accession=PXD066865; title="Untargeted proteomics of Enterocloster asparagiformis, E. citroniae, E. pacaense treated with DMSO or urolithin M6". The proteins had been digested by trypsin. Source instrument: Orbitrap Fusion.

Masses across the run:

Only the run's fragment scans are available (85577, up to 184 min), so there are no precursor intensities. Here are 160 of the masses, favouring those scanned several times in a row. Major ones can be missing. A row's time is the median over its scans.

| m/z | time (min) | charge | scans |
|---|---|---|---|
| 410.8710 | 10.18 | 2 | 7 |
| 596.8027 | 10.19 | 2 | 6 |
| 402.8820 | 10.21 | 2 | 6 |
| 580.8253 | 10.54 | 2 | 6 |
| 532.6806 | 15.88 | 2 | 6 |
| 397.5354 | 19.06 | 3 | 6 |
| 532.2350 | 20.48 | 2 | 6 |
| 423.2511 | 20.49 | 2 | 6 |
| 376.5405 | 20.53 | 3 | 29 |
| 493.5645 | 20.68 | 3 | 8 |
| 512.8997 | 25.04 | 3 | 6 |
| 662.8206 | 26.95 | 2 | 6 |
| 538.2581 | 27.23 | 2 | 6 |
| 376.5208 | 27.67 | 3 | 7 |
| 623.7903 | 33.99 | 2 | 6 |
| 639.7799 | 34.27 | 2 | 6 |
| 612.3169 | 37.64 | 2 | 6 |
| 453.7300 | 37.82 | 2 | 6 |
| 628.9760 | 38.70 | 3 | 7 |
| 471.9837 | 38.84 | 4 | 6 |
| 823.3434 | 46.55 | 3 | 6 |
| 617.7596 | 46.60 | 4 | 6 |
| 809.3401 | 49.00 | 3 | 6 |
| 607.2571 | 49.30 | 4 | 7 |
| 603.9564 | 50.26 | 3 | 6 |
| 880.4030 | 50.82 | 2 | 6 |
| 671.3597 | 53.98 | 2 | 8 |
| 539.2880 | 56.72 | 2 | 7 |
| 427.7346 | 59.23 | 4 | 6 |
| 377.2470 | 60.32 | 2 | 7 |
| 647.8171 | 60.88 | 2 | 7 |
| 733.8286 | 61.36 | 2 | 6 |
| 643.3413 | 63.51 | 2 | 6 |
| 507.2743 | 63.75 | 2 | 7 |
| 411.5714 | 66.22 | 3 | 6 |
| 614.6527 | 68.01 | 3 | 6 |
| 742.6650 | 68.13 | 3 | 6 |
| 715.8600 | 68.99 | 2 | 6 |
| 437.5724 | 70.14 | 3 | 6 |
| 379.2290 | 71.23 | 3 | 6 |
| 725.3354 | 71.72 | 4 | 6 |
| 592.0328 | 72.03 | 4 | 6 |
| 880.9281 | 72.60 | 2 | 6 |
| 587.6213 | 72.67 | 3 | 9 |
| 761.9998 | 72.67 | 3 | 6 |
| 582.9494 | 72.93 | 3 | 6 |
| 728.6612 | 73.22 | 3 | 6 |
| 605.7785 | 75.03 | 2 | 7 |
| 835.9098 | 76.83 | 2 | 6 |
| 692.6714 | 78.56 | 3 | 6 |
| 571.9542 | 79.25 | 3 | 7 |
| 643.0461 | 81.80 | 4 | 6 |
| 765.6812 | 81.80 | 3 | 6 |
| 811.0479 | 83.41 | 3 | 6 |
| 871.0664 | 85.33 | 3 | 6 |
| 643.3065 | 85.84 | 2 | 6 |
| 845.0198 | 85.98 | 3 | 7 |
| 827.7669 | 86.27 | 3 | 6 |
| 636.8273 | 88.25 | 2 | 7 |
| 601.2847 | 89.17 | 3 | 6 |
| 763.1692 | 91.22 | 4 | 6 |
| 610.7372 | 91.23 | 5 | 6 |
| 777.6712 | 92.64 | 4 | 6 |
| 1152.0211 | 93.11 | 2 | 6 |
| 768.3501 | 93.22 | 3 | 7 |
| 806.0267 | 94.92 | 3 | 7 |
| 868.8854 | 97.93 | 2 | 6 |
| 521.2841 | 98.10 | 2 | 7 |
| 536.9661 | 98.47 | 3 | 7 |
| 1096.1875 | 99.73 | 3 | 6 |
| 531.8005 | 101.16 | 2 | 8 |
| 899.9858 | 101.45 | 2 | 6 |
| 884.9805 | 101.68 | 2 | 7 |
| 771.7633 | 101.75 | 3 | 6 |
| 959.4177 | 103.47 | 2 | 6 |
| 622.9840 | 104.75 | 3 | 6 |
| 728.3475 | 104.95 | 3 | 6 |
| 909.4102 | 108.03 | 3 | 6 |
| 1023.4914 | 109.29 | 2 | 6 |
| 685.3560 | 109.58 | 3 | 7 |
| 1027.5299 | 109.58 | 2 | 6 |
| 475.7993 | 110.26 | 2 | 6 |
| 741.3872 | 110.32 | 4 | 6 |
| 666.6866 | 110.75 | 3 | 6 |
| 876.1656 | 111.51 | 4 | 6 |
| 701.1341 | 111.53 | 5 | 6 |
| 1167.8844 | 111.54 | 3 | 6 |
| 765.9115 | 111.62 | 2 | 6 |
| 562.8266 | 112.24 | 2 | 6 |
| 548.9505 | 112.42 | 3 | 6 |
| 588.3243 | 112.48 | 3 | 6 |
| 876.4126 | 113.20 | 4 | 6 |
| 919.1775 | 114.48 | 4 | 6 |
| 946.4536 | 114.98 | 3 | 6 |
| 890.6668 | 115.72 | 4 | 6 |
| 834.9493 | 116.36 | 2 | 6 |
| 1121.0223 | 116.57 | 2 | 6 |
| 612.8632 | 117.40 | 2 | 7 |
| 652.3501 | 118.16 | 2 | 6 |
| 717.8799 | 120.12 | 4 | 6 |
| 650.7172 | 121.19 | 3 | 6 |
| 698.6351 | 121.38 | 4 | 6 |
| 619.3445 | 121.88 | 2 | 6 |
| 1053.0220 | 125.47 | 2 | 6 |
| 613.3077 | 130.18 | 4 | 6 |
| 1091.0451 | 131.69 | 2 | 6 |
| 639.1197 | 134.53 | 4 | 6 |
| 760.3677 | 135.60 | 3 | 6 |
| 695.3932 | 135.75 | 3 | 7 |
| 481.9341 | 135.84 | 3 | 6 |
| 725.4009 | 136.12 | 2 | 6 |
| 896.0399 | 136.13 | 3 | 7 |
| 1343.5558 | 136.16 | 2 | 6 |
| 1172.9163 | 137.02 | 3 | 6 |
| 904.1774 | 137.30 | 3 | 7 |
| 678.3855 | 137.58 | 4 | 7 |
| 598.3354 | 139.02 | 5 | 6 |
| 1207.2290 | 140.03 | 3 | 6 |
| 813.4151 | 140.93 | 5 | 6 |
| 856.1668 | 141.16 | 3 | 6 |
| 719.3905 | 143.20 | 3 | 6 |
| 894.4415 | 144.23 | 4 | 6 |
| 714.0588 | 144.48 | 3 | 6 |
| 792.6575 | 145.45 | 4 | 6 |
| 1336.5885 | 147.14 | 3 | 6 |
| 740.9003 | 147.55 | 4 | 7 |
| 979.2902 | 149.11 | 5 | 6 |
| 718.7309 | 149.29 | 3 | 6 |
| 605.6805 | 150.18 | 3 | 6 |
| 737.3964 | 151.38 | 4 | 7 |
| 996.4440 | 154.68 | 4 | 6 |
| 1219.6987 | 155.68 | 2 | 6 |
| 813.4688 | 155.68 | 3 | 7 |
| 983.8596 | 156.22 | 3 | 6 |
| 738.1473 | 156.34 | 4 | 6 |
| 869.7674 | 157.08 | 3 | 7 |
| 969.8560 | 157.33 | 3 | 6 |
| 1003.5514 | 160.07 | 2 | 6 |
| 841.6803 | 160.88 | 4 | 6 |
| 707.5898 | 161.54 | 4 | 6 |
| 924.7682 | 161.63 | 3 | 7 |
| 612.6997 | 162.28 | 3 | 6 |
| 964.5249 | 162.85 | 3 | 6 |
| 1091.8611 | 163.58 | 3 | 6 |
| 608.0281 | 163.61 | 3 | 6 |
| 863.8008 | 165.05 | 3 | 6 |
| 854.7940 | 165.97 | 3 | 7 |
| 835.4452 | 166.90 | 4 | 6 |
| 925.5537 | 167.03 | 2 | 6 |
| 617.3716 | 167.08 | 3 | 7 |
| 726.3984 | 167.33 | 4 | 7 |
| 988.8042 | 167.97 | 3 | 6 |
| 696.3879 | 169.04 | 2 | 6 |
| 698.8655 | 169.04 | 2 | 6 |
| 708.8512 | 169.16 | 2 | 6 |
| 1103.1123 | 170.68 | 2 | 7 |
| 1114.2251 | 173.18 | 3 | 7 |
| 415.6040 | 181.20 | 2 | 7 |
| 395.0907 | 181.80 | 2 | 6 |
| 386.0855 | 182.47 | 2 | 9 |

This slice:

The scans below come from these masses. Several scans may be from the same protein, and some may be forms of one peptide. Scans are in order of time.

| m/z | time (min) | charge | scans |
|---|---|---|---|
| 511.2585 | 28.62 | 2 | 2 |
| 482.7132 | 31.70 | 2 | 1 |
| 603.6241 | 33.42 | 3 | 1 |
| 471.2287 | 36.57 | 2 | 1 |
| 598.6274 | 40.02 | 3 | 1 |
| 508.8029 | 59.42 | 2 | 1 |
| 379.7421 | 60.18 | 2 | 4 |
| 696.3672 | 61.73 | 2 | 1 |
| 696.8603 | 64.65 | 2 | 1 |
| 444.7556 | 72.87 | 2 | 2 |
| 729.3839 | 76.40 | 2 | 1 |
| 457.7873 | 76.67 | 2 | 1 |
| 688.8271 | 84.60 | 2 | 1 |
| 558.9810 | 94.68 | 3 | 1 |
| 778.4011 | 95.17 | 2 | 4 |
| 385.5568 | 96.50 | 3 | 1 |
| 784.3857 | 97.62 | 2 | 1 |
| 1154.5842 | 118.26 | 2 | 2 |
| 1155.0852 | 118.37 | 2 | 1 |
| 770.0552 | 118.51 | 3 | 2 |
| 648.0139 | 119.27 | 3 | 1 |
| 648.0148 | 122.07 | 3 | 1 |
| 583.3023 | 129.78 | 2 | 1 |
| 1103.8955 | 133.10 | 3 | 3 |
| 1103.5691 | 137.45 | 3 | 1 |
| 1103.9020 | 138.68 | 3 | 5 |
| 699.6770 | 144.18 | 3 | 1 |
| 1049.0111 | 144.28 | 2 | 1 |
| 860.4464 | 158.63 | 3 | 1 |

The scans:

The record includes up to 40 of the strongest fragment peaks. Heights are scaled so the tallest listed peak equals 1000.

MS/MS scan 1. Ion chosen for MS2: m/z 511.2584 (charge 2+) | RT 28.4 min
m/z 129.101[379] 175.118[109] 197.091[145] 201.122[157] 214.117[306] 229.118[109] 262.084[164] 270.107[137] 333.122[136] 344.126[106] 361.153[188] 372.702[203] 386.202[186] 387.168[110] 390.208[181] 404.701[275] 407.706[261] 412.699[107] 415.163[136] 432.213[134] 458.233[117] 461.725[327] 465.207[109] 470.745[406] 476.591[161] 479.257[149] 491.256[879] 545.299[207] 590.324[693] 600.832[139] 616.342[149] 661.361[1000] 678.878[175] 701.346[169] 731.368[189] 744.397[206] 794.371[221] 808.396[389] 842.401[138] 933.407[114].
Call: VNM[+15.9949]AVTNTR [99%]
Protein: DNA-directed RNA polymerase subunit alpha (rpoA, A0A3E2V8E9, Enterocloster citroniae)
Peak annotations:
- 175.118: y1
- 197.091: b2-NH3
- 201.122: internal VT
- 214.117: b2
- 262.084: internal NM[+15.9949]
- 333.122: internal NM[+15.9949]A
- 344.126: b3-NH3
- 361.153: b3
- 372.702: y7-CH4SO^2
- 386.202: internal AVTN
- 390.208: y3
- 404.701: y7^2
- 415.163: b4-NH3
- 461.725: y8^2
- 479.257: precursor-CH4SO^2
- 491.256: y4
- 590.324: y5
- 661.361: y6
- 744.397: y7-CH4SO
- 808.396: y7

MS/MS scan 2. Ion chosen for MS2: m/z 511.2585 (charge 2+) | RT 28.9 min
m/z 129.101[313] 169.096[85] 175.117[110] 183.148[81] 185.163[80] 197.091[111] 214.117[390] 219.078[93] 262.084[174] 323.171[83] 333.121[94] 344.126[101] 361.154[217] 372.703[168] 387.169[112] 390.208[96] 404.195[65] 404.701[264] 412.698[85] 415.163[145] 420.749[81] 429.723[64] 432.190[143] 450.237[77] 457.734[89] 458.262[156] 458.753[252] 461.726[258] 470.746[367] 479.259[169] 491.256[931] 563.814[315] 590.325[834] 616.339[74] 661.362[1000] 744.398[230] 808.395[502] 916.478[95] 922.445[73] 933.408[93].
Same precursor as scan 1. The peaks in common include that scan's y1, y3, y4, y5, y6, y7, y7^2 and y8^2.
Call: VNM[+15.9949]AVTNTR [99%]
Protein: DNA-directed RNA polymerase subunit alpha (rpoA, A0A3E2V8E9, Enterocloster citroniae)
Peak annotations:
- 175.117: y1
- 197.091: b2-NH3
- 214.117: b2
- 219.078: internal M[+15.9949]A
- 262.084: internal NM[+15.9949]
- 333.121: internal NM[+15.9949]A
- 344.126: b3-NH3
- 361.154: b3
- 372.703: y7-CH4SO^2
- 390.208: y3
- 404.195: a4
- 404.701: y7^2
- 415.163: b4-NH3
- 429.723: y8-CH4SO^2
- 432.190: b4
- 461.726: y8^2
- 479.259: precursor-CH4SO^2
- 491.256: y4
- 590.325: y5
- 661.362: y6
- 744.398: y7-CH4SO
- 808.395: y7
- 922.445: y8

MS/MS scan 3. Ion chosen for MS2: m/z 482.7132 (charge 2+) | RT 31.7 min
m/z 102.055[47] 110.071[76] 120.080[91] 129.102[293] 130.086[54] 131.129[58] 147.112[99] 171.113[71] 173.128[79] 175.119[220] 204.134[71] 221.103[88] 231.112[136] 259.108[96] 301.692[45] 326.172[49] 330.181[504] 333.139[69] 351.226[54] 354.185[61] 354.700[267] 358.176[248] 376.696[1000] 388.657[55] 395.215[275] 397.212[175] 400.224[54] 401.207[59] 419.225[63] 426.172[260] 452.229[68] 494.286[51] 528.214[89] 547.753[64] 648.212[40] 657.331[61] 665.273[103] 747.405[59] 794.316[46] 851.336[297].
Call: IGEHC[+58.0055]YGK [90%]
Protein: Phospho-2-dehydro-3-deoxyheptonate aldolase (CLOSTASPAR_04437, C0D591, [Clostridium] asparagiforme)
Peak annotations:
- 102.055: Imm-E
- 110.071: Imm-H
- 129.102: y1-H2O
- 130.086: y1-NH3
- 147.112: y1
- 171.113: b2
- 204.134: y2
- 333.139: y5^2
- 388.657: y6-H2O^2
- 426.172: y7^2
- 528.214: y4
- 665.273: y5
- 794.316: y6
- 851.336: y7

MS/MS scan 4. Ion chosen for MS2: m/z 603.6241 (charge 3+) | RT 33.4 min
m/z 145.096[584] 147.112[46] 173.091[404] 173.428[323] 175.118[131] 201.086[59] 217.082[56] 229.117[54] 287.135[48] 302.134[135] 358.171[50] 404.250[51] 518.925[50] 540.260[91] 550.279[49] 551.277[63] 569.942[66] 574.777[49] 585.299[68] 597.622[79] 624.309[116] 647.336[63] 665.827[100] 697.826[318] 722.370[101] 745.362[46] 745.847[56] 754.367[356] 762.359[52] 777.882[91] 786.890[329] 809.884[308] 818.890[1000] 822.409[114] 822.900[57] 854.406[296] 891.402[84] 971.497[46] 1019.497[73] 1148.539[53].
Call: TAEIM[+15.9949]VEKEDNEKEK [99%]
Protein: DNA-directed RNA polymerase subunit alpha (rpoA, A0A3E2V8E9, Enterocloster citroniae)
Peak annotations:
- 145.096: a2
- 147.112: y1
- 173.091: b2
- 201.086: internal AE
- 229.117: internal VE
- 302.134: b3
- 404.250: y3
- 569.942: y14^3
- 574.777: y9^2
- 597.622: precursor-H2O^3
- 624.309: y10^2
- 647.336: y5
- 665.827: y11-CH4SO^2
- 697.826: y11^2
- 722.370: y12-CH4SO^2
- 745.362: y12-H2O^2
- 745.847: y12-NH3^2
- 754.367: y12^2
- 762.359: y6
- 786.890: y13-CH4SO^2
- 809.884: y13-H2O^2
- 818.890: y13^2
- 822.409: y14-CH4SO^2
- 854.406: y14^2
- 891.402: y7
- 1019.497: y8
- 1148.539: y9

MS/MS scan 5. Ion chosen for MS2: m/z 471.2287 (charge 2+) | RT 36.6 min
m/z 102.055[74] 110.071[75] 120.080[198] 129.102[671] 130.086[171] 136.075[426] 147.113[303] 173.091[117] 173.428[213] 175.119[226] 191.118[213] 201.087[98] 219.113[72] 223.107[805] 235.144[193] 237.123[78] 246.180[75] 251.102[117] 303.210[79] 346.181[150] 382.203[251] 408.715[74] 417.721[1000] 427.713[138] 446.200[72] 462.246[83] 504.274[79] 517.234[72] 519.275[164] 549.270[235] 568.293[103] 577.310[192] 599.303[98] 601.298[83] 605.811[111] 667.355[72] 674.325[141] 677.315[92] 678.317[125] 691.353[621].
Call: SYNC[+58.0055]LKR [85%]
Protein: DNA-directed RNA polymerase subunit alpha (rpoA, A0A3E2V8E9, Enterocloster citroniae)
Peak annotations:
- 136.075: Imm-Y
- 175.119: y1
- 223.107: a2
- 251.102: b2
- 303.210: y2
- 346.181: y5^2
- 427.713: y6^2
- 577.310: y4
- 674.325: y5-NH3
- 691.353: y5

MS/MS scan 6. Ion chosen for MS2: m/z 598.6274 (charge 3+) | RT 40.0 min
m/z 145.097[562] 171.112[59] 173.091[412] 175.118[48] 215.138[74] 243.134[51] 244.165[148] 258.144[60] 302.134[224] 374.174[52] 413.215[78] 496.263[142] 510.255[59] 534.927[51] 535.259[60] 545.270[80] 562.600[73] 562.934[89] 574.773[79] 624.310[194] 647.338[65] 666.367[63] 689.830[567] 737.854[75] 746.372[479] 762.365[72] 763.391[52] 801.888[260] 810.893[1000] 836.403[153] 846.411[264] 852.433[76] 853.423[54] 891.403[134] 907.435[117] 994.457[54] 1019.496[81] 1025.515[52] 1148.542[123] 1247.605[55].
Call: TAEIMVEKEDNEKEK via the M+1 peak [99%]
Protein: DNA-directed RNA polymerase subunit alpha (rpoA, A0A3E2V8E9, Enterocloster citroniae)
Peak annotations:
- 145.097: a2
- 173.091: b2
- 215.138: internal EI-CO
- 243.134: internal EI
- 258.144: y2-H2O
- 302.134: b3
- 374.174: internal EIM
- 510.255: y8^2
- 574.773: y9^2
- 624.310: y10^2
- 647.338: y5
- 689.830: y11^2
- 737.854: y12-NH3^2
- 746.372: y12^2
- 762.365: y6
- 801.888: y13-H2O^2
- 810.893: y13^2
- 846.411: y14^2
- 891.403: y7
- 1019.496: y8
- 1148.542: y9
- 1247.605: y10

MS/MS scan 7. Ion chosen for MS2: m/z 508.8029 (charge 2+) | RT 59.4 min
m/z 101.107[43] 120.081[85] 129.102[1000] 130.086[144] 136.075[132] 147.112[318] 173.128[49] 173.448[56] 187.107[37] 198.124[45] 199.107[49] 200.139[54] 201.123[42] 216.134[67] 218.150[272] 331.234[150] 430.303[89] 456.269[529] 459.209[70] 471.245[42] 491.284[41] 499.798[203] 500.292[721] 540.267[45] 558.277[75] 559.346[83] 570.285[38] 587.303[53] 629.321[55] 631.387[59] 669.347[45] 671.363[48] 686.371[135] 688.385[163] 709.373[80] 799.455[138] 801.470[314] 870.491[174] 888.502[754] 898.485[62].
Call: KSLEEVLAK [99%]
Protein: DNA-directed RNA polymerase subunit alpha (rpoA, A0A3E2V8E9, Enterocloster citroniae)
Peak annotations:
- 101.107: a1
- 129.102: y1-H2O
- 130.086: y1-NH3
- 147.112: y1
- 198.124: b2-H2O
- 199.107: b2-NH3
- 200.139: y2-H2O
- 201.123: y2-NH3
- 216.134: b2
- 218.150: y2
- 331.234: y3
- 430.303: y4
- 459.209: internal SLEE
- 471.245: internal LEEV
- 499.798: precursor-H2O^2
- 500.292: precursor-NH3^2
- 559.346: y5
- 587.303: b5
- 669.347: b6-NH3
- 671.363: y6-NH3
- 686.371: b6
- 688.385: y6
- 799.455: b7
- 801.470: y7
- 870.491: b8
- 888.502: y8

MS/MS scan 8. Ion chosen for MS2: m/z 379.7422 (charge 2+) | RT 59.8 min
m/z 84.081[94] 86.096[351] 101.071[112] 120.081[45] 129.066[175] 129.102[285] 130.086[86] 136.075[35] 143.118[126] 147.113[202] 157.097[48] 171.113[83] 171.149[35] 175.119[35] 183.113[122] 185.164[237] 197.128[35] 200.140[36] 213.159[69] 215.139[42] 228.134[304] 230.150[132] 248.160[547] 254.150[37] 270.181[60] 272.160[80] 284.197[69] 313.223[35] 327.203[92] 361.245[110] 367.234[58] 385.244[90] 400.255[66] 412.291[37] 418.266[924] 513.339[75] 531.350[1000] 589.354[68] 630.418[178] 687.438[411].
Call: AGVIGITK [70%] / AGVIGLTK [30%]
Protein: 3-oxoacyl-[acyl-carrier-protein] reductase (fabG, A0ABV1CZS1, Enterocloster hominis)
Peak annotations for the first candidate:
- 84.081: Imm-K-NH3
- 86.096: Imm-L/I
- 101.071: a2
- 129.066: b2
- 129.102: y1-H2O
- 130.086: y1-NH3
- 143.118: internal IG-CO
- 147.113: y1
- 157.097: internal GV
- 171.113: internal IG
- 185.164: internal VI-CO
- 197.128: internal IT-H2O
- 200.140: a3
- 213.159: internal VI
- 215.139: internal IT
- 228.134: b3
- 230.150: y2-H2O
- 248.160: y2
- 254.150: internal GIT-H2O
- 270.181: internal GVI
- 272.160: internal GIT
- 284.197: internal IGI
- 327.203: internal GVIG
- 361.245: y3
- 385.244: internal IGIT
- 400.255: y4-H2O
- 418.266: y4
- 513.339: y5-H2O
- 531.350: y5
- 630.418: y6
- 687.438: y7

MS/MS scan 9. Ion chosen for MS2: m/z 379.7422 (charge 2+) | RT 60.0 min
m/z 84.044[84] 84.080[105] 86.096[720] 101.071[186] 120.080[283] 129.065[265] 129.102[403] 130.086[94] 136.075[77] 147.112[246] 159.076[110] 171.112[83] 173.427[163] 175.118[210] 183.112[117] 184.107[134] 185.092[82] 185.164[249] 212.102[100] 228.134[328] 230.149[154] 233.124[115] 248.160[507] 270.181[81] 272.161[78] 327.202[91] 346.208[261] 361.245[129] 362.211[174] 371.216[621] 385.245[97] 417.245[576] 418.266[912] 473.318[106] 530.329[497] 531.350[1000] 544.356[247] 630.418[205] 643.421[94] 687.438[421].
Call: AGVIGITK [70%] / AGVIGLTK [30%]
Protein: 3-oxoacyl-[acyl-carrier-protein] reductase (fabG, A0ABV1CZS1, Enterocloster hominis)
Peak annotations for the first candidate:
- 84.080: Imm-K-NH3
- 86.096: Imm-L/I
- 101.071: a2
- 129.065: b2
- 129.102: y1-H2O
- 130.086: y1-NH3
- 147.112: y1
- 171.112: internal IG
- 228.134: b3
- 230.149: y2-H2O
- 248.160: y2
- 270.181: internal GVI
- 272.161: internal GIT
- 327.202: internal GVIG
- 361.245: y3
- 385.245: internal IGIT
- 418.266: y4
- 531.350: y5
- 630.418: y6
- 687.438: y7

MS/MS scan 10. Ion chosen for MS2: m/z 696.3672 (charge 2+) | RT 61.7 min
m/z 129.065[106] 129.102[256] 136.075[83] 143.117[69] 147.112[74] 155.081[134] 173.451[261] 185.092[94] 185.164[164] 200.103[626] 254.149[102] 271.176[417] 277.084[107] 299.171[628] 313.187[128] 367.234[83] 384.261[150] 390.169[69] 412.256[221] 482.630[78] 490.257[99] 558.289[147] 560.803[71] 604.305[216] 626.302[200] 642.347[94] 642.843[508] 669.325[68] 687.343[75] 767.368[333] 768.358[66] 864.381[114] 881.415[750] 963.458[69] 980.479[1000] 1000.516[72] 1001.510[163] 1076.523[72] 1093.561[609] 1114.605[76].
Call: GAAVIVNYNGSAQK [99%]
Protein: 3-oxoacyl-[acyl-carrier-protein] reductase (fabG, A0ABV1CZS1, Enterocloster hominis)
Peak annotations:
- 129.065: b2
- 129.102: y1-H2O
- 136.075: Imm-Y
- 147.112: y1
- 200.103: b3
- 271.176: a4
- 299.171: b4
- 384.261: a5
- 412.256: b5
- 490.257: y5
- 604.305: y6
- 767.368: y7
- 864.381: y8-NH3
- 881.415: y8
- 963.458: y9-NH3
- 980.479: y9
- 1093.561: y10

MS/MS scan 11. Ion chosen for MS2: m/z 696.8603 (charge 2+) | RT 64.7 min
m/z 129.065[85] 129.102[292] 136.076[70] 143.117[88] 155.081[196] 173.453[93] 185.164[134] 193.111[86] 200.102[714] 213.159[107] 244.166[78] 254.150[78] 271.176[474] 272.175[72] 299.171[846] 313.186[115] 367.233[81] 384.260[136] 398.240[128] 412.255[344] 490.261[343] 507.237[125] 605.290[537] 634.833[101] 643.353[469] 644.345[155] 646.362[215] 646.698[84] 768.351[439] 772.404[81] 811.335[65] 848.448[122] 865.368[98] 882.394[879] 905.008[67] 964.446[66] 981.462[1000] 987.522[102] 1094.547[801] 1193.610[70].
Against scan 10, this peptide measures about 0.99 Da heavier. Shared peaks include scan 10's b2, b3, b4, b5 and y5. Moved by the same mass: that scan's y6 to 605.290, y7 to 768.351, y8 to 882.394, y9 to 981.462, y10 to 1094.547.
Call: GAAVIVNYN[+0.9840]GSAQK [99%]
Protein: 3-oxoacyl-[acyl-carrier-protein] reductase (fabG, A0ABV1CZS1, Enterocloster hominis)
Peak annotations:
- 129.065: b2
- 129.102: y1-H2O
- 136.076: Imm-Y
- 185.164: internal VI-CO
- 200.102: b3
- 213.159: internal VI
- 271.176: a4
- 299.171: b4
- 384.260: a5
- 412.255: b5
- 490.261: y5
- 605.290: y6
- 768.351: y7
- 865.368: y8-NH3
- 882.394: y8
- 981.462: y9
- 1094.547: y10
- 1193.610: y11

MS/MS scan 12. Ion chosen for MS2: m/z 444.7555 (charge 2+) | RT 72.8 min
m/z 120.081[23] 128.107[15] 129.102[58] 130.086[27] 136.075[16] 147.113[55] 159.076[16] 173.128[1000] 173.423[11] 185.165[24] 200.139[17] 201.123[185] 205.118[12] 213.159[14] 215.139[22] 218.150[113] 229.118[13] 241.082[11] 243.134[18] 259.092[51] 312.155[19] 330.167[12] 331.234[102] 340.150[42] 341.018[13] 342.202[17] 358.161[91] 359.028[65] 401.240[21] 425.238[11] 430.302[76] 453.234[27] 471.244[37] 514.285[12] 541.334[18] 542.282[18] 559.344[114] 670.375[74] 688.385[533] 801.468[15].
Relative to scan 7, the neutral mass is about 128.09 Da lighter. Shared peaks include scan 7's y1, y2, y3, y4, y5, y6 and y7.
Call: SLEEVLAK [99%]
Protein: DNA-directed RNA polymerase subunit alpha (rpoA, A0A3E2V8E9, Enterocloster citroniae)
Peak annotations:
- 129.102: y1-H2O
- 130.086: y1-NH3
- 147.113: y1
- 173.128: a2
- 185.165: internal VL-CO
- 200.139: y2-H2O
- 201.123: b2
- 213.159: internal VL
- 215.139: internal LE-CO
- 218.150: y2
- 229.118: internal EV
- 241.082: internal EE-H2O
- 243.134: internal LE
- 259.092: internal EE
- 312.155: b3-H2O
- 330.167: b3
- 331.234: y3
- 340.150: internal EEV-H2O
- 342.202: internal EVL
- 358.161: internal EEV
- 401.240: y7^2
- 430.302: y4
- 471.244: internal LEEV
- 541.334: y5-H2O
- 559.344: y5
- 670.375: y6-H2O
- 688.385: y6
- 801.468: y7

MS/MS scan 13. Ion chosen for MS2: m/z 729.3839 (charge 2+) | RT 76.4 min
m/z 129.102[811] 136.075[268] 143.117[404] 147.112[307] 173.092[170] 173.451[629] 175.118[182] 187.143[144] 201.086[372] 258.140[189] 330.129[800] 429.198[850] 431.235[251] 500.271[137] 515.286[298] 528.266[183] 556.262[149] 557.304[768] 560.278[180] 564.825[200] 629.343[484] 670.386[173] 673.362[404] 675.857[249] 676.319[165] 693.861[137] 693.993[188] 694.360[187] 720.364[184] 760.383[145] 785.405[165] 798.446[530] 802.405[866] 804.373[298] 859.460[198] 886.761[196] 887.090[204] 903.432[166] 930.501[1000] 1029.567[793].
Call: AEEVVKEIEAAGGR [99%]
Protein: 3-oxoacyl-[acyl-carrier-protein] reductase (fabG, A0ABV1CZS1, Enterocloster hominis)
Peak annotations:
- 173.092: a2
- 175.118: y1
- 201.086: b2
- 330.129: b3
- 429.198: b4
- 431.235: y5
- 500.271: a5
- 515.286: y10^2
- 528.266: b5
- 560.278: y6
- 564.825: y11^2
- 629.343: y12^2
- 673.362: y7
- 693.861: y13^2
- 694.360: y13^2 iso1
- 785.405: b7
- 802.405: y8
- 930.501: y9
- 1029.567: y10

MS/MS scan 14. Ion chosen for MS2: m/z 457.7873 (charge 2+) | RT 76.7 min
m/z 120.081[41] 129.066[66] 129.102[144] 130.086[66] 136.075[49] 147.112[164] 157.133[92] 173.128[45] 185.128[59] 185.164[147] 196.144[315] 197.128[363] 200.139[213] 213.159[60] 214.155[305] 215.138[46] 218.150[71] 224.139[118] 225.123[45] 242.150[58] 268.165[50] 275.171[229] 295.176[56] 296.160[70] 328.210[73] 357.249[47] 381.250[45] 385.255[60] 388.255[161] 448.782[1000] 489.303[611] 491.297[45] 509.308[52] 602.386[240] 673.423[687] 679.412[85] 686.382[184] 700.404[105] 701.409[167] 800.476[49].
Call: QIALTLGAK [99%]
Protein: 3-oxoacyl-[acyl-carrier-protein] reductase (fabG, A0ABV1CZS1, Enterocloster hominis)
Peak annotations:
- 129.066: internal GA
- 129.102: y1-H2O
- 130.086: y1-NH3
- 147.112: y1
- 157.133: internal IA-CO
- 185.128: internal IA
- 197.128: internal LT-H2O
- 200.139: y2-H2O
- 214.155: a2
- 215.138: internal LT
- 218.150: y2
- 224.139: b2-H2O
- 225.123: b2-NH3
- 242.150: b2
- 275.171: y3
- 295.176: b3-H2O
- 296.160: b3-NH3
- 328.210: y7-H2O^2
- 388.255: y4
- 448.782: precursor-H2O^2
- 489.303: y5
- 509.308: b5-H2O
- 602.386: y6
- 673.423: y7
- 679.412: b7-H2O

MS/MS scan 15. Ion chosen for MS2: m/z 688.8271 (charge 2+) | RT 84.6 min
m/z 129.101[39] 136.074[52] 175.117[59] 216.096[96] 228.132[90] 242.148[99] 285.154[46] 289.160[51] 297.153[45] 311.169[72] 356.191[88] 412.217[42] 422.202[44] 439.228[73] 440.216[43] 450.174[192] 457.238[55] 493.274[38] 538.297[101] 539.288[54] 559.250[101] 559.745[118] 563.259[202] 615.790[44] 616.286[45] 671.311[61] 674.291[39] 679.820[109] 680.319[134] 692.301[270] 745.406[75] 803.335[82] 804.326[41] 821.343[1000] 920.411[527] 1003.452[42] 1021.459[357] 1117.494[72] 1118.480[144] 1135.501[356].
Call: AGINTVEELC[+58.0055]NR [90%]
Protein: DNA-directed RNA polymerase subunit alpha (rpoA, A0A3E2V8E9, Enterocloster citroniae)
Peak annotations:
- 175.117: y1
- 216.096: internal NT
- 228.132: internal IN
- 242.148: b3
- 285.154: internal GIN
- 289.160: y2
- 356.191: b4
- 439.228: b5-H2O
- 440.216: b5-NH3
- 450.174: y3
- 457.238: b5
- 538.297: b6-H2O
- 559.250: y9-H2O^2
- 559.745: y9-NH3^2
- 563.259: y4
- 615.790: y10-H2O^2
- 616.286: y10-NH3^2
- 674.291: y5-H2O
- 679.820: precursor-H2O^2
- 680.319: precursor-H2O^2 iso1
- 692.301: y5
- 803.335: y6-H2O
- 821.343: y6
- 920.411: y7
- 1003.452: y8-H2O
- 1021.459: y8
- 1117.494: y9-H2O
- 1118.480: y9-NH3
- 1135.501: y9

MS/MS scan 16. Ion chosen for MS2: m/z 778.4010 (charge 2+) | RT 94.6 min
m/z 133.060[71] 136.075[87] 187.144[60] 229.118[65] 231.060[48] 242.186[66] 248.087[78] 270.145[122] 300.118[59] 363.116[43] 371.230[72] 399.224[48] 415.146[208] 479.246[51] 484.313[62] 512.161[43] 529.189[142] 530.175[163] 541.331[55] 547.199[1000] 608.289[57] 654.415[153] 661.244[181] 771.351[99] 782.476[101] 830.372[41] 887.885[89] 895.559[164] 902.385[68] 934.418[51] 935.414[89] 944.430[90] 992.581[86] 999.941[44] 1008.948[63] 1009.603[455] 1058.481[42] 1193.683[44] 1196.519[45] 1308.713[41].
Call: LKELGLQLNPSDDN [85%] / LKELGLQLNPSDND [15%]
Protein: DNA-directed RNA polymerase subunit alpha (rpoA, A0A3E2V8E9, Enterocloster citroniae)
Peak annotations for the first candidate:
- 133.060: y1
- 231.060: y2-NH3
- 242.186: b2
- 248.087: y2
- 300.118: internal PSD
- 363.116: y3
- 371.230: b3
- 415.146: internal PSDD
- 484.313: b4
- 529.189: y5-H2O
- 530.175: y5-NH3
- 541.331: b5
- 547.199: y5
- 654.415: b6
- 661.244: y6
- 782.476: b7
- 895.559: b8
- 902.385: y8
- 992.581: b9-NH3
- 1009.603: b9
- 1193.683: b11
- 1308.713: b12

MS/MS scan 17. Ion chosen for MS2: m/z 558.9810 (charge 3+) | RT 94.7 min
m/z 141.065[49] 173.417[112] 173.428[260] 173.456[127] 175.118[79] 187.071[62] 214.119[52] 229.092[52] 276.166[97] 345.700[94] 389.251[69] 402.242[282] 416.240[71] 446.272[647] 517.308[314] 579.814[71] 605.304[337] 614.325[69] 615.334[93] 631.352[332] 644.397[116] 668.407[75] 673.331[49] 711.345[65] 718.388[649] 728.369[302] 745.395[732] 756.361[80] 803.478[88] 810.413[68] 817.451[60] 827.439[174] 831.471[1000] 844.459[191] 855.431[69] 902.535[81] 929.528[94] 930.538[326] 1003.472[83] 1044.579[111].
Call: YGRLDILVNNAGITR [99%]
Protein: 3-oxoacyl-[acyl-carrier-protein] reductase (fabG, A0ABV1CZS1, Enterocloster hominis)
Peak annotations:
- 175.118: y1
- 214.119: internal VN
- 229.092: internal NN
- 276.166: y2
- 389.251: y3
- 416.240: b7^2
- 446.272: y4
- 517.308: y5
- 579.814: b10^2
- 605.304: b5
- 614.325: y6-NH3
- 615.334: b11^2
- 631.352: y6
- 718.388: b6
- 728.369: y7-NH3
- 745.395: y7
- 803.478: a7
- 827.439: y8-NH3
- 831.471: b7
- 844.459: y8
- 930.538: b8
- 1044.579: b9

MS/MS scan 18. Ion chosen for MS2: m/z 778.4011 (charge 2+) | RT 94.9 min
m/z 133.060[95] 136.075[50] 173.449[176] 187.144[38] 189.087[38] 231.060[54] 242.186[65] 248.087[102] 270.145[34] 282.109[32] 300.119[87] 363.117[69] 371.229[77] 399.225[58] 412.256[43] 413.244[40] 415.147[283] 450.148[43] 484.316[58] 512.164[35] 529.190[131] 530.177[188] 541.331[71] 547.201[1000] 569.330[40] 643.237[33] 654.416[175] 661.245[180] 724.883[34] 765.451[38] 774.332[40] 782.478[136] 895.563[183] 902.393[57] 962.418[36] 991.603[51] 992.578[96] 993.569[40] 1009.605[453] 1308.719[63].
The same precursor as scan 16 and at about the same time. Shared peaks include that scan's b9, b12, y1, y2, y3, y5, y6 and y8.
Call: LKELGLQLNPSDDN [90%] / LKELGLQLNPSDND [5%]
Protein: DNA-directed RNA polymerase subunit alpha (rpoA, A0A3E2V8E9, Enterocloster citroniae)
Peak annotations for the first candidate:
- 133.060: y1
- 231.060: y2-NH3
- 242.186: b2
- 248.087: y2
- 282.109: internal PSD-H2O
- 300.119: internal PSD
- 363.117: y3
- 371.229: b3
- 412.256: internal LGLQ
- 415.147: internal PSDD
- 450.148: y4
- 484.316: b4
- 529.190: y5-H2O
- 530.177: y5-NH3
- 541.331: b5
- 547.201: y5
- 643.237: y6-H2O
- 654.416: b6
- 661.245: y6
- 765.451: b7-NH3
- 774.332: y7
- 782.478: b7
- 895.563: b8
- 902.393: y8
- 991.603: b9-H2O
- 992.578: b9-NH3
- 1009.605: b9
- 1308.719: b12

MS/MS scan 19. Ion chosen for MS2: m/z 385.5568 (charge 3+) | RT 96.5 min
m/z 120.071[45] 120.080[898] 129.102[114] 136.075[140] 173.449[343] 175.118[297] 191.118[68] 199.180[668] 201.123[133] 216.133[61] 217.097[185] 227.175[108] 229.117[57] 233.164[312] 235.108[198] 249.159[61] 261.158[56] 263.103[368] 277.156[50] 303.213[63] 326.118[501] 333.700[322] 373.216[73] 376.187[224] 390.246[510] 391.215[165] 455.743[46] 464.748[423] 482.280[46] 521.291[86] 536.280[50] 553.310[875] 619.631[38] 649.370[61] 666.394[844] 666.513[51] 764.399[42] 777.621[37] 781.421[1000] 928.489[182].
Call: LLFDLYSKR [99%]
Protein: Phospho-2-dehydro-3-deoxyheptonate aldolase (CLOSTASPAR_04437, C0D591, [Clostridium] asparagiforme)
Peak annotations:
- 120.080: Imm-F
- 136.075: Imm-Y
- 175.118: y1
- 199.180: a2
- 201.123: internal DL-CO
- 216.133: internal SK
- 227.175: b2
- 229.117: internal DL
- 233.164: internal LF-CO
- 235.108: internal FD-CO
- 261.158: internal LF
- 263.103: internal FD
- 277.156: y4^2
- 303.213: y2
- 333.700: y5^2
- 373.216: y3-NH3
- 376.187: internal LFD
- 390.246: y3
- 391.215: y6^2
- 455.743: y7-H2O^2
- 464.748: y7^2
- 521.291: y8^2
- 536.280: y4-NH3
- 553.310: y4
- 649.370: y5-NH3
- 666.394: y5
- 764.399: y6-NH3
- 781.421: y6
- 928.489: y7

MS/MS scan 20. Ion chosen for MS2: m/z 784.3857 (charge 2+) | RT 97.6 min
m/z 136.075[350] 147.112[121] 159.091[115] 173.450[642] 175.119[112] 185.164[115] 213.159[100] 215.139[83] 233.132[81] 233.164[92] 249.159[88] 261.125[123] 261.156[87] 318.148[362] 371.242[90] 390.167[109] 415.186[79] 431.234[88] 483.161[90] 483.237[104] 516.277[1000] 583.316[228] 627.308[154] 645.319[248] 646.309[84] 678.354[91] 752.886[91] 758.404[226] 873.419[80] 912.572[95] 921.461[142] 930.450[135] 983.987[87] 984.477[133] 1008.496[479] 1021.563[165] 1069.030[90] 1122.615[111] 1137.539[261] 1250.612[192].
Call: GLM[+15.9949]IESYIEPGSQK [99%]
Protein: Phospho-2-dehydro-3-deoxyheptonate aldolase (CLOSTASPAR_04437, C0D591, [Clostridium] asparagiforme)
Peak annotations:
- 136.075: Imm-Y
- 147.112: y1
- 233.132: internal LM[+15.9949]-CO
- 261.125: internal LM[+15.9949]
- 318.148: b3
- 390.167: internal M[+15.9949]IE
- 431.234: b4
- 516.277: y5
- 627.308: y6-H2O
- 645.319: y6
- 758.404: y7
- 921.461: y8
- 1008.496: y9
- 1137.539: y10
- 1250.612: y11

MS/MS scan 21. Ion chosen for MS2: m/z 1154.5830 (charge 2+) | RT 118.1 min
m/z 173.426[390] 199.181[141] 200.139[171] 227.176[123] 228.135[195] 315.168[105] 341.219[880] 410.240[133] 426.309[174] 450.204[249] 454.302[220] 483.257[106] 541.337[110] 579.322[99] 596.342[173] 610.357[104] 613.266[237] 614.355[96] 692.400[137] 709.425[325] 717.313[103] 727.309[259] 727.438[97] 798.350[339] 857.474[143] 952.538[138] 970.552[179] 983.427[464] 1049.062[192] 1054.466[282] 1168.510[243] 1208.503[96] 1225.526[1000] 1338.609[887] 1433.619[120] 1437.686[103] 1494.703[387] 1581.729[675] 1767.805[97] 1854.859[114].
Call: IINISSVSGVLGNAGQANYC[+58.0055]AAK [90%]
Protein: 3-oxoacyl-[acyl-carrier-protein] reductase (fabG, A0ABV1CZS1, Enterocloster hominis)
Peak annotations:
- 199.181: a2
- 200.139: y2-H2O
- 227.176: b2
- 228.135: internal IN
- 315.168: internal NIS
- 341.219: b3
- 426.309: a4
- 450.204: y4
- 454.302: b4
- 541.337: b5
- 610.357: b6-H2O
- 613.266: y5
- 709.425: b7-H2O
- 727.309: y6
- 727.438: b7
- 798.350: y7
- 952.538: b10-H2O
- 970.552: b10
- 983.427: y9
- 1054.466: y10
- 1168.510: y11
- 1208.503: y12-NH3
- 1225.526: y12
- 1338.609: y13
- 1437.686: y14
- 1494.703: y15
- 1581.729: y16
- 1854.859: y19

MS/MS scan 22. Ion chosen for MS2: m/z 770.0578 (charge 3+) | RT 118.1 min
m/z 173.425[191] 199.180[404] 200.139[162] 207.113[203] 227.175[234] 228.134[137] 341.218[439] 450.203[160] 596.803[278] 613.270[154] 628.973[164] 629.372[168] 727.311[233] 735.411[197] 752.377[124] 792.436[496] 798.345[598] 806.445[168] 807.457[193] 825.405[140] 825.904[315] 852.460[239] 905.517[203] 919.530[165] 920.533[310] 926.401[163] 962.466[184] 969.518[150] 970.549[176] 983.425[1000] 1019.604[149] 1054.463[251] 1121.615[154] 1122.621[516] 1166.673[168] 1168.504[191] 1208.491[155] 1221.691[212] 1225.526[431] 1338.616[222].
The same neutral mass as scan 21, at another charge and at about the same time. The peaks in common include that scan's y5, y6, y7, y9, y10, y11, y12 and y13.
Call: IINISSVSGVLGNAGQANYC[+58.0055]AAK [90%]
Protein: 3-oxoacyl-[acyl-carrier-protein] reductase (fabG, A0ABV1CZS1, Enterocloster hominis)
Peak annotations:
- 199.180: a2
- 200.139: y2-H2O
- 227.175: b2
- 228.134: internal IN
- 341.218: b3
- 450.203: y4
- 613.270: y5
- 727.311: y6
- 798.345: y7
- 926.401: y8
- 970.549: b10
- 983.425: y9
- 1054.463: y10
- 1168.504: y11
- 1208.491: y12-NH3
- 1225.526: y12
- 1338.616: y13

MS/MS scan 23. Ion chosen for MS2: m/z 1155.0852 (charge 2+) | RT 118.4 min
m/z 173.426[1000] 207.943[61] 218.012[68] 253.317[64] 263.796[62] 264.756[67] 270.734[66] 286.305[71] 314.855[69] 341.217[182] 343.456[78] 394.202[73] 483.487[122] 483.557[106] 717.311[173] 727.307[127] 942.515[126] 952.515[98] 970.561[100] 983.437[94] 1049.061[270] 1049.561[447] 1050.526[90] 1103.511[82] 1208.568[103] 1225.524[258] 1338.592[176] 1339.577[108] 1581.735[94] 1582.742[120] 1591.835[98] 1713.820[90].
Call: IINISSVSGVLGNAGQANYC[+58.0055]AAK via the M+1 peak [90%]
Protein: 3-oxoacyl-[acyl-carrier-protein] reductase (fabG, A0ABV1CZS1, Enterocloster hominis)
Peak annotations:
- 341.217: b3
- 727.307: y6
- 970.561: b10
- 983.437: y9
- 1225.524: y12
- 1338.592: y13
- 1581.735: y16
- 1582.742: y16 iso1

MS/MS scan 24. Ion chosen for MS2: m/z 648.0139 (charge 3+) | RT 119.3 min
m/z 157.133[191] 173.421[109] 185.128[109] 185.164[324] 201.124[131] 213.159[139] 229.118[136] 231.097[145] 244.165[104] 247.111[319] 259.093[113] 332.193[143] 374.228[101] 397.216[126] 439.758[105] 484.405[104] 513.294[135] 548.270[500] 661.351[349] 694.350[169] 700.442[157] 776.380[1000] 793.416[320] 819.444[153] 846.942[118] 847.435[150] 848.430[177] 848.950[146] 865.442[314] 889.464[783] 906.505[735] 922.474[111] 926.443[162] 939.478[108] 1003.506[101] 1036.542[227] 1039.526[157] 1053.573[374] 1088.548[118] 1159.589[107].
Call: VLSEHLNLFIDLSENAK [99%]
Protein: DNA-directed RNA polymerase subunit alpha (rpoA, A0A3E2V8E9, Enterocloster citroniae)
Peak annotations:
- 185.164: a2
- 201.124: y2-NH3
- 213.159: b2
- 229.118: internal ID
- 332.193: y3
- 397.216: b7^2
- 548.270: y5
- 661.351: y6
- 776.380: y7
- 793.416: b7
- 865.442: y15^2
- 889.464: y8
- 906.505: b8
- 1036.542: y9
- 1053.573: b9

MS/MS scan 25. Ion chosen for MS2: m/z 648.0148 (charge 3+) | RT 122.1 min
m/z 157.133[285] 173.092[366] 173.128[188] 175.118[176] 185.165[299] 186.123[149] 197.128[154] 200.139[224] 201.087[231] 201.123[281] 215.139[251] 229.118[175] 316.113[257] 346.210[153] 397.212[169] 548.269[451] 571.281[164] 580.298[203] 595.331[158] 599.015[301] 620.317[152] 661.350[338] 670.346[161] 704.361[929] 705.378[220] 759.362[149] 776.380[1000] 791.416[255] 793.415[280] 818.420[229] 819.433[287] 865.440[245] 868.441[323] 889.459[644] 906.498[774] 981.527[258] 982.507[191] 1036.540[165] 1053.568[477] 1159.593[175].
Same precursor as scan 24, but 3 min later. The peaks in common include that scan's b8, b9, y5, y6, y7, y8, y9 and y15^2.
Call: VLSEHLNLFIDLSENAK [90%]
Protein: DNA-directed RNA polymerase subunit alpha (rpoA, A0A3E2V8E9, Enterocloster citroniae)
Peak annotations:
- 185.165: a2
- 200.139: y2-H2O
- 201.123: y2-NH3
- 229.118: internal ID
- 397.212: b7^2
- 548.269: y5
- 661.350: y6
- 776.380: y7
- 793.415: b7
- 865.440: y15^2
- 889.459: y8
- 906.498: b8
- 1036.540: y9
- 1053.568: b9

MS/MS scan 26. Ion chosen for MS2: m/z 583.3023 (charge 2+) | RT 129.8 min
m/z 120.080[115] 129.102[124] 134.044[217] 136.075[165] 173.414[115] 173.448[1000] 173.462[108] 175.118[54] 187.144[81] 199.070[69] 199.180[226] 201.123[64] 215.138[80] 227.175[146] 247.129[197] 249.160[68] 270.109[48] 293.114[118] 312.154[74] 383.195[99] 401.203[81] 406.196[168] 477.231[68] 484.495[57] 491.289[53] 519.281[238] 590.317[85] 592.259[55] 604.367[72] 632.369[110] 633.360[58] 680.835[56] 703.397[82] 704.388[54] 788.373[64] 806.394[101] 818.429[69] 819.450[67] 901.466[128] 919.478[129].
Call: LLYEIADTLD [95%]
Protein: Phospho-2-dehydro-3-deoxyheptonate aldolase (CLOSTASPAR_04437, C0D591, [Clostridium] asparagiforme)
Peak annotations:
- 134.044: y1
- 136.075: Imm-Y
- 199.180: a2
- 227.175: b2
- 247.129: y2
- 401.203: internal IADT
- 406.196: internal LYE
- 477.231: internal YEIA
- 491.289: a4
- 519.281: b4
- 604.367: a5
- 632.369: b5
- 703.397: b6
- 818.429: b7
- 901.466: b8-H2O
- 919.478: b8

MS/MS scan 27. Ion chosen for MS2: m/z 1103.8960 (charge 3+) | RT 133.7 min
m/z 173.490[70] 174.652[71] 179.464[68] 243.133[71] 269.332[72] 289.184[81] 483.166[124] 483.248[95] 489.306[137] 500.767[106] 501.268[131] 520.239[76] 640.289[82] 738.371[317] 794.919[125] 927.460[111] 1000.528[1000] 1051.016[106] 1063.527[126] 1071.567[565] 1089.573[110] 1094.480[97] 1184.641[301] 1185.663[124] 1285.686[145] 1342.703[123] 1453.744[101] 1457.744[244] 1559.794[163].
Call: VGQQTDFDKLTLEIYTN[+0.9840]GTLAPDEAVSLAAK [90%]
Protein: DNA-directed RNA polymerase subunit alpha (rpoA, A0A3E2V8E9, Enterocloster citroniae)
Peak annotations:
- 243.133: internal LE
- 289.184: y3
- 489.306: y5
- 500.767: y10^2
- 501.268: y10^2 iso1
- 738.371: b13^2
- 794.919: b14^2
- 1000.528: y10
- 1063.527: b19^2
- 1071.567: y11
- 1089.573: y21^2
- 1184.641: y12
- 1285.686: y13
- 1342.703: y14
- 1457.744: y15

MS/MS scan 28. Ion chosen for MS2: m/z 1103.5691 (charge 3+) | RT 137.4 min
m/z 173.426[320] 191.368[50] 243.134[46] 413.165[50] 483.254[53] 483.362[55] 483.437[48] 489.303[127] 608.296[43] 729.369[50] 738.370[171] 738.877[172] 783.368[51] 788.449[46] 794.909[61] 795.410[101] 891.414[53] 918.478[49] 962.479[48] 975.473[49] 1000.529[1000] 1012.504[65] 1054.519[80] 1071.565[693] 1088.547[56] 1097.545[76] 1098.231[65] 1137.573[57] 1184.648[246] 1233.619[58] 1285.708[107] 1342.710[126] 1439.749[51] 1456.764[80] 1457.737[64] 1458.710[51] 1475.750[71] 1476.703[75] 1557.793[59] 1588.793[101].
Compared with scan 27, the neutral mass is about 0.98 Da lighter. Shared peaks include scan 27's b13^2, b14^2, y5, y10, y11, y12, y13 and y14. Shifted by that mass: that scan's y15 to 1456.764.
Call: VGQQTDFDKLTLEIYTNGTLAPDEAVSLAAK [90%]
Protein: DNA-directed RNA polymerase subunit alpha (rpoA, A0A3E2V8E9, Enterocloster citroniae)
Peak annotations:
- 243.134: internal LE
- 413.165: internal APDE
- 489.303: y5
- 608.296: b11-H2O^2
- 729.369: b13-H2O^2
- 738.370: b13^2
- 738.877: b13^2 iso1
- 788.449: y8
- 794.909: b14^2
- 795.410: b14^2 iso1
- 975.473: b17-NH3^2
- 1000.529: y10
- 1012.504: b18^2
- 1054.519: b19-NH3^2
- 1071.565: y11
- 1097.545: precursor-H2O^3
- 1184.648: y12
- 1233.619: b11
- 1285.708: y13
- 1342.710: y14
- 1439.749: y15-NH3
- 1456.764: y15
- 1457.737: b13-H2O
- 1458.710: b13-NH3
- 1475.750: b13
- 1557.793: y16
- 1588.793: b14

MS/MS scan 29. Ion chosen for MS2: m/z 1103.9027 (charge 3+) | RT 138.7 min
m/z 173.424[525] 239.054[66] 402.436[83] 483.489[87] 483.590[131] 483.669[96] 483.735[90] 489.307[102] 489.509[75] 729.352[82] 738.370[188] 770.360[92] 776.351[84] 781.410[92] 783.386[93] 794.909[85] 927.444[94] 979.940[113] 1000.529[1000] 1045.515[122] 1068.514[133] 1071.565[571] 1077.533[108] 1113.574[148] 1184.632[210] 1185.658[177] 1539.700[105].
Call: VGQQTDFDKLTLEIYTNGTLAPDEAVSLAAK via the M+1 peak [60%]
Protein: DNA-directed RNA polymerase subunit alpha (rpoA, A0A3E2V8E9, Enterocloster citroniae), if the peptide is right
Peak annotations:
- 489.307: y5
- 738.370: b13^2
- 776.351: b7
- 794.909: b14^2
- 1000.529: y10
- 1071.565: y11
- 1184.632: y12

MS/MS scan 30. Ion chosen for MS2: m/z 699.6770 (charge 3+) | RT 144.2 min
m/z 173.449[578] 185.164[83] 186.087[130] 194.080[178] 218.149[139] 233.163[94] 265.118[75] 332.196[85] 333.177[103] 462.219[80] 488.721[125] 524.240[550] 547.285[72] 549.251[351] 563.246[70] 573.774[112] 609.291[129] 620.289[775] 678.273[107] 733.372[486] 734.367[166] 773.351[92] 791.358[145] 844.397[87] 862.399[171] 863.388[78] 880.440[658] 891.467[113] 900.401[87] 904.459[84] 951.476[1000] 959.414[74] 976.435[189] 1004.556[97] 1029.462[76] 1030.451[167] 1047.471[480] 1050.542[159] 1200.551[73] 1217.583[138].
Call: FGETQDIANAVAFLASEDAK [95%]
Protein: 3-oxoacyl-[acyl-carrier-protein] reductase (fabG, A0ABV1CZS1, Enterocloster hominis)
Peak annotations:
- 186.087: internal AN
- 218.149: y2
- 332.196: internal AFL
- 333.177: y3
- 462.219: y4
- 549.251: y5
- 563.246: b5
- 620.289: y6
- 678.273: b6
- 733.372: y7
- 773.351: b7-H2O
- 791.358: b7
- 862.399: b8
- 880.440: y8
- 951.476: y9
- 959.414: b9-NH3
- 976.435: b9
- 1029.462: b10-H2O
- 1030.451: b10-NH3
- 1047.471: b10
- 1050.542: y10
- 1200.551: b12-NH3
- 1217.583: b12

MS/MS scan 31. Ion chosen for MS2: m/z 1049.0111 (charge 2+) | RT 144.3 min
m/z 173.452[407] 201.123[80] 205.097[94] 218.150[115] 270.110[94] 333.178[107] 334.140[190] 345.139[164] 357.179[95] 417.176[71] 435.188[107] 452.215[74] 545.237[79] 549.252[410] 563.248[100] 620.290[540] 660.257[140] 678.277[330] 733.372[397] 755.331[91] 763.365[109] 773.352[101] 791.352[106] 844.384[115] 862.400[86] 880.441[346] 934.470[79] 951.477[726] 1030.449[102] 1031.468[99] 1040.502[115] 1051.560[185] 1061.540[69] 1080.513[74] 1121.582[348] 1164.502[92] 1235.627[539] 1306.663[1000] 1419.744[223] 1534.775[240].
The same neutral mass as scan 30, at another charge and at about the same time. Recurring here: that scan's b8, y2, y3, y5, y6, y7, y8 and y9.
Call: FGETQDIANAVAFLASEDAK [95%]
Protein: 3-oxoacyl-[acyl-carrier-protein] reductase (fabG, A0ABV1CZS1, Enterocloster hominis)
Peak annotations:
- 201.123: y2-NH3
- 205.097: b2
- 218.150: y2
- 333.178: y3
- 334.140: b3
- 345.139: internal TQD
- 357.179: internal QDI
- 417.176: b4-H2O
- 435.188: b4
- 545.237: b5-H2O
- 549.252: y5
- 563.248: b5
- 620.290: y6
- 660.257: b6-H2O
- 678.277: b6
- 733.372: y7
- 763.365: a7
- 773.352: b7-H2O
- 791.352: b7
- 844.384: b8-H2O
- 862.400: b8
- 880.441: y8
- 951.477: y9
- 1030.449: b10-NH3
- 1040.502: precursor-NH3^2
- 1121.582: y11
- 1235.627: y12
- 1306.663: y13
- 1419.744: y14
- 1534.775: y15

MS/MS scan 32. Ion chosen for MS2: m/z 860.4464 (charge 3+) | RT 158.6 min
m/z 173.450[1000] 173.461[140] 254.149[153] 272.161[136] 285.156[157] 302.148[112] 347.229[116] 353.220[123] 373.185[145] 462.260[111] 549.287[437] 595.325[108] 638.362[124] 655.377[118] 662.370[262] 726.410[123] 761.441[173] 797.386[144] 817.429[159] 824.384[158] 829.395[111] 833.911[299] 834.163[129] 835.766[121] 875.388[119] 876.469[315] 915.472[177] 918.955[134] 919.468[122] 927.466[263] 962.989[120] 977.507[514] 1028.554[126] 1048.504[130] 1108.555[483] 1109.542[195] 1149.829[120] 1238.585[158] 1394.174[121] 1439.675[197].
Call: GITVNAVAPGFITTEMTDVLSDSIK [99%]
Protein: 3-oxoacyl-[acyl-carrier-protein] reductase (fabG, A0ABV1CZS1, Enterocloster hominis)
Peak annotations:
- 254.149: b3-H2O
- 272.161: b3
- 285.156: internal VNA
- 302.148: internal PGF
- 347.229: y3
- 353.220: b4-H2O
- 373.185: internal APGF
- 462.260: y4
- 549.287: y5
- 655.377: b7
- 662.370: y6
- 726.410: b8
- 761.441: y7
- 876.469: y8
- 918.955: y17-NH3^2
- 927.466: y17^2
- 962.989: y18^2
- 977.507: y9
- 1108.555: y10
- 1439.675: y13

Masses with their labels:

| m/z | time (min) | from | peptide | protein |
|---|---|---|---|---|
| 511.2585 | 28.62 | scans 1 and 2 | VNM[+15.9949]AVTNTR | rpoA |
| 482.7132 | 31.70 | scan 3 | IGEHC[+58.0055]YGK | Phospho-2-dehydro-3-deoxyheptonate aldolase (C0D591) |
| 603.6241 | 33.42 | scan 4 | TAEIM[+15.9949]VEKEDNEKEK | rpoA |
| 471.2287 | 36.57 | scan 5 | SYNC[+58.0055]LKR | rpoA |
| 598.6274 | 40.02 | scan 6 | TAEIMVEKEDNEKEK via the M+1 peak | rpoA |
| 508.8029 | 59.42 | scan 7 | KSLEEVLAK | rpoA |
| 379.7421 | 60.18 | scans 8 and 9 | AGVIGITK (I or L uncertain) | fabG |
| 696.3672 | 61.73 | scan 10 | GAAVIVNYNGSAQK | fabG |
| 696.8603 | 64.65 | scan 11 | GAAVIVNYN[+0.9840]GSAQK | fabG |
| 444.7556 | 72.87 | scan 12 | SLEEVLAK | rpoA |
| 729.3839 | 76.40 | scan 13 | AEEVVKEIEAAGGR | fabG |
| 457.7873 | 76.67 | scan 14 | QIALTLGAK | fabG |
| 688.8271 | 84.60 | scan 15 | AGINTVEELC[+58.0055]NR | rpoA |
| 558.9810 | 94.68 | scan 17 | YGRLDILVNNAGITR | fabG |
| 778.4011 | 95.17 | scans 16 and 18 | LKELGLQLNPSDDN | rpoA |
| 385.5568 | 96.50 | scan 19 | LLFDLYSKR | Phospho-2-dehydro-3-deoxyheptonate aldolase (C0D591) |
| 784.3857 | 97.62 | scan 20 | GLM[+15.9949]IESYIEPGSQK | Phospho-2-dehydro-3-deoxyheptonate aldolase (C0D591) |
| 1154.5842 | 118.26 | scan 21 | IINISSVSGVLGNAGQANYC[+58.0055]AAK | fabG |
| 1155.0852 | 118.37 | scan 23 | IINISSVSGVLGNAGQANYC[+58.0055]AAK via the M+1 peak | fabG |
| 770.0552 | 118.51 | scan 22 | IINISSVSGVLGNAGQANYC[+58.0055]AAK | fabG |
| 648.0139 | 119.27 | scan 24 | VLSEHLNLFIDLSENAK | rpoA |
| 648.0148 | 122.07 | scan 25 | VLSEHLNLFIDLSENAK | rpoA |
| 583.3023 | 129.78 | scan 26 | LLYEIADTLD | Phospho-2-dehydro-3-deoxyheptonate aldolase (C0D591) |
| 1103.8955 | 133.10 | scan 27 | VGQQTDFDKLTLEIYTN[+0.9840]GTLAPDEAVSLAAK | rpoA |
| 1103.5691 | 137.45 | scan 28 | VGQQTDFDKLTLEIYTNGTLAPDEAVSLAAK | rpoA |
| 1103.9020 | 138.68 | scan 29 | VGQQTDFDKLTLEIYTNGTLAPDEAVSLAAK via the M+1 peak (uncertain) | rpoA, if the peptide is right |
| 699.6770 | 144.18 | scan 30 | FGETQDIANAVAFLASEDAK | fabG |
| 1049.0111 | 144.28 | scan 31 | FGETQDIANAVAFLASEDAK | fabG |
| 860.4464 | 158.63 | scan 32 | GITVNAVAPGFITTEMTDVLSDSIK | fabG |

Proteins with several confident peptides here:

- Scans 1, 2, 4, 5, 6, 7, 12, 15, 16, 18, 24, 25, 27 and 28: 9 peptides of DNA-directed RNA polymerase subunit alpha (rpoA, A0A3E2V8E9, Enterocloster citroniae). These scans cover residues 180-251, 266-284 and 298-320 of its 320 residues. Scan 29 may belong here too.
- Scans 3, 19, 20 and 26: 4 peptides of Phospho-2-dehydro-3-deoxyheptonate aldolase (CLOSTASPAR_04437, C0D591, [Clostridium] asparagiforme). These scans cover residues 244-252, 298-319 and 334-343 of its 343 residues.
- Scans 8, 9, 10, 11, 13, 14, 17, 21, 22, 23, 30, 31 and 32: 8 peptides of 3-oxoacyl-[acyl-carrier-protein] reductase (fabG, A0ABV1CZS1, Enterocloster hominis). These scans cover residues 19-55, 80-94, 136-166, 176-200 and 212-231 of its 246 residues.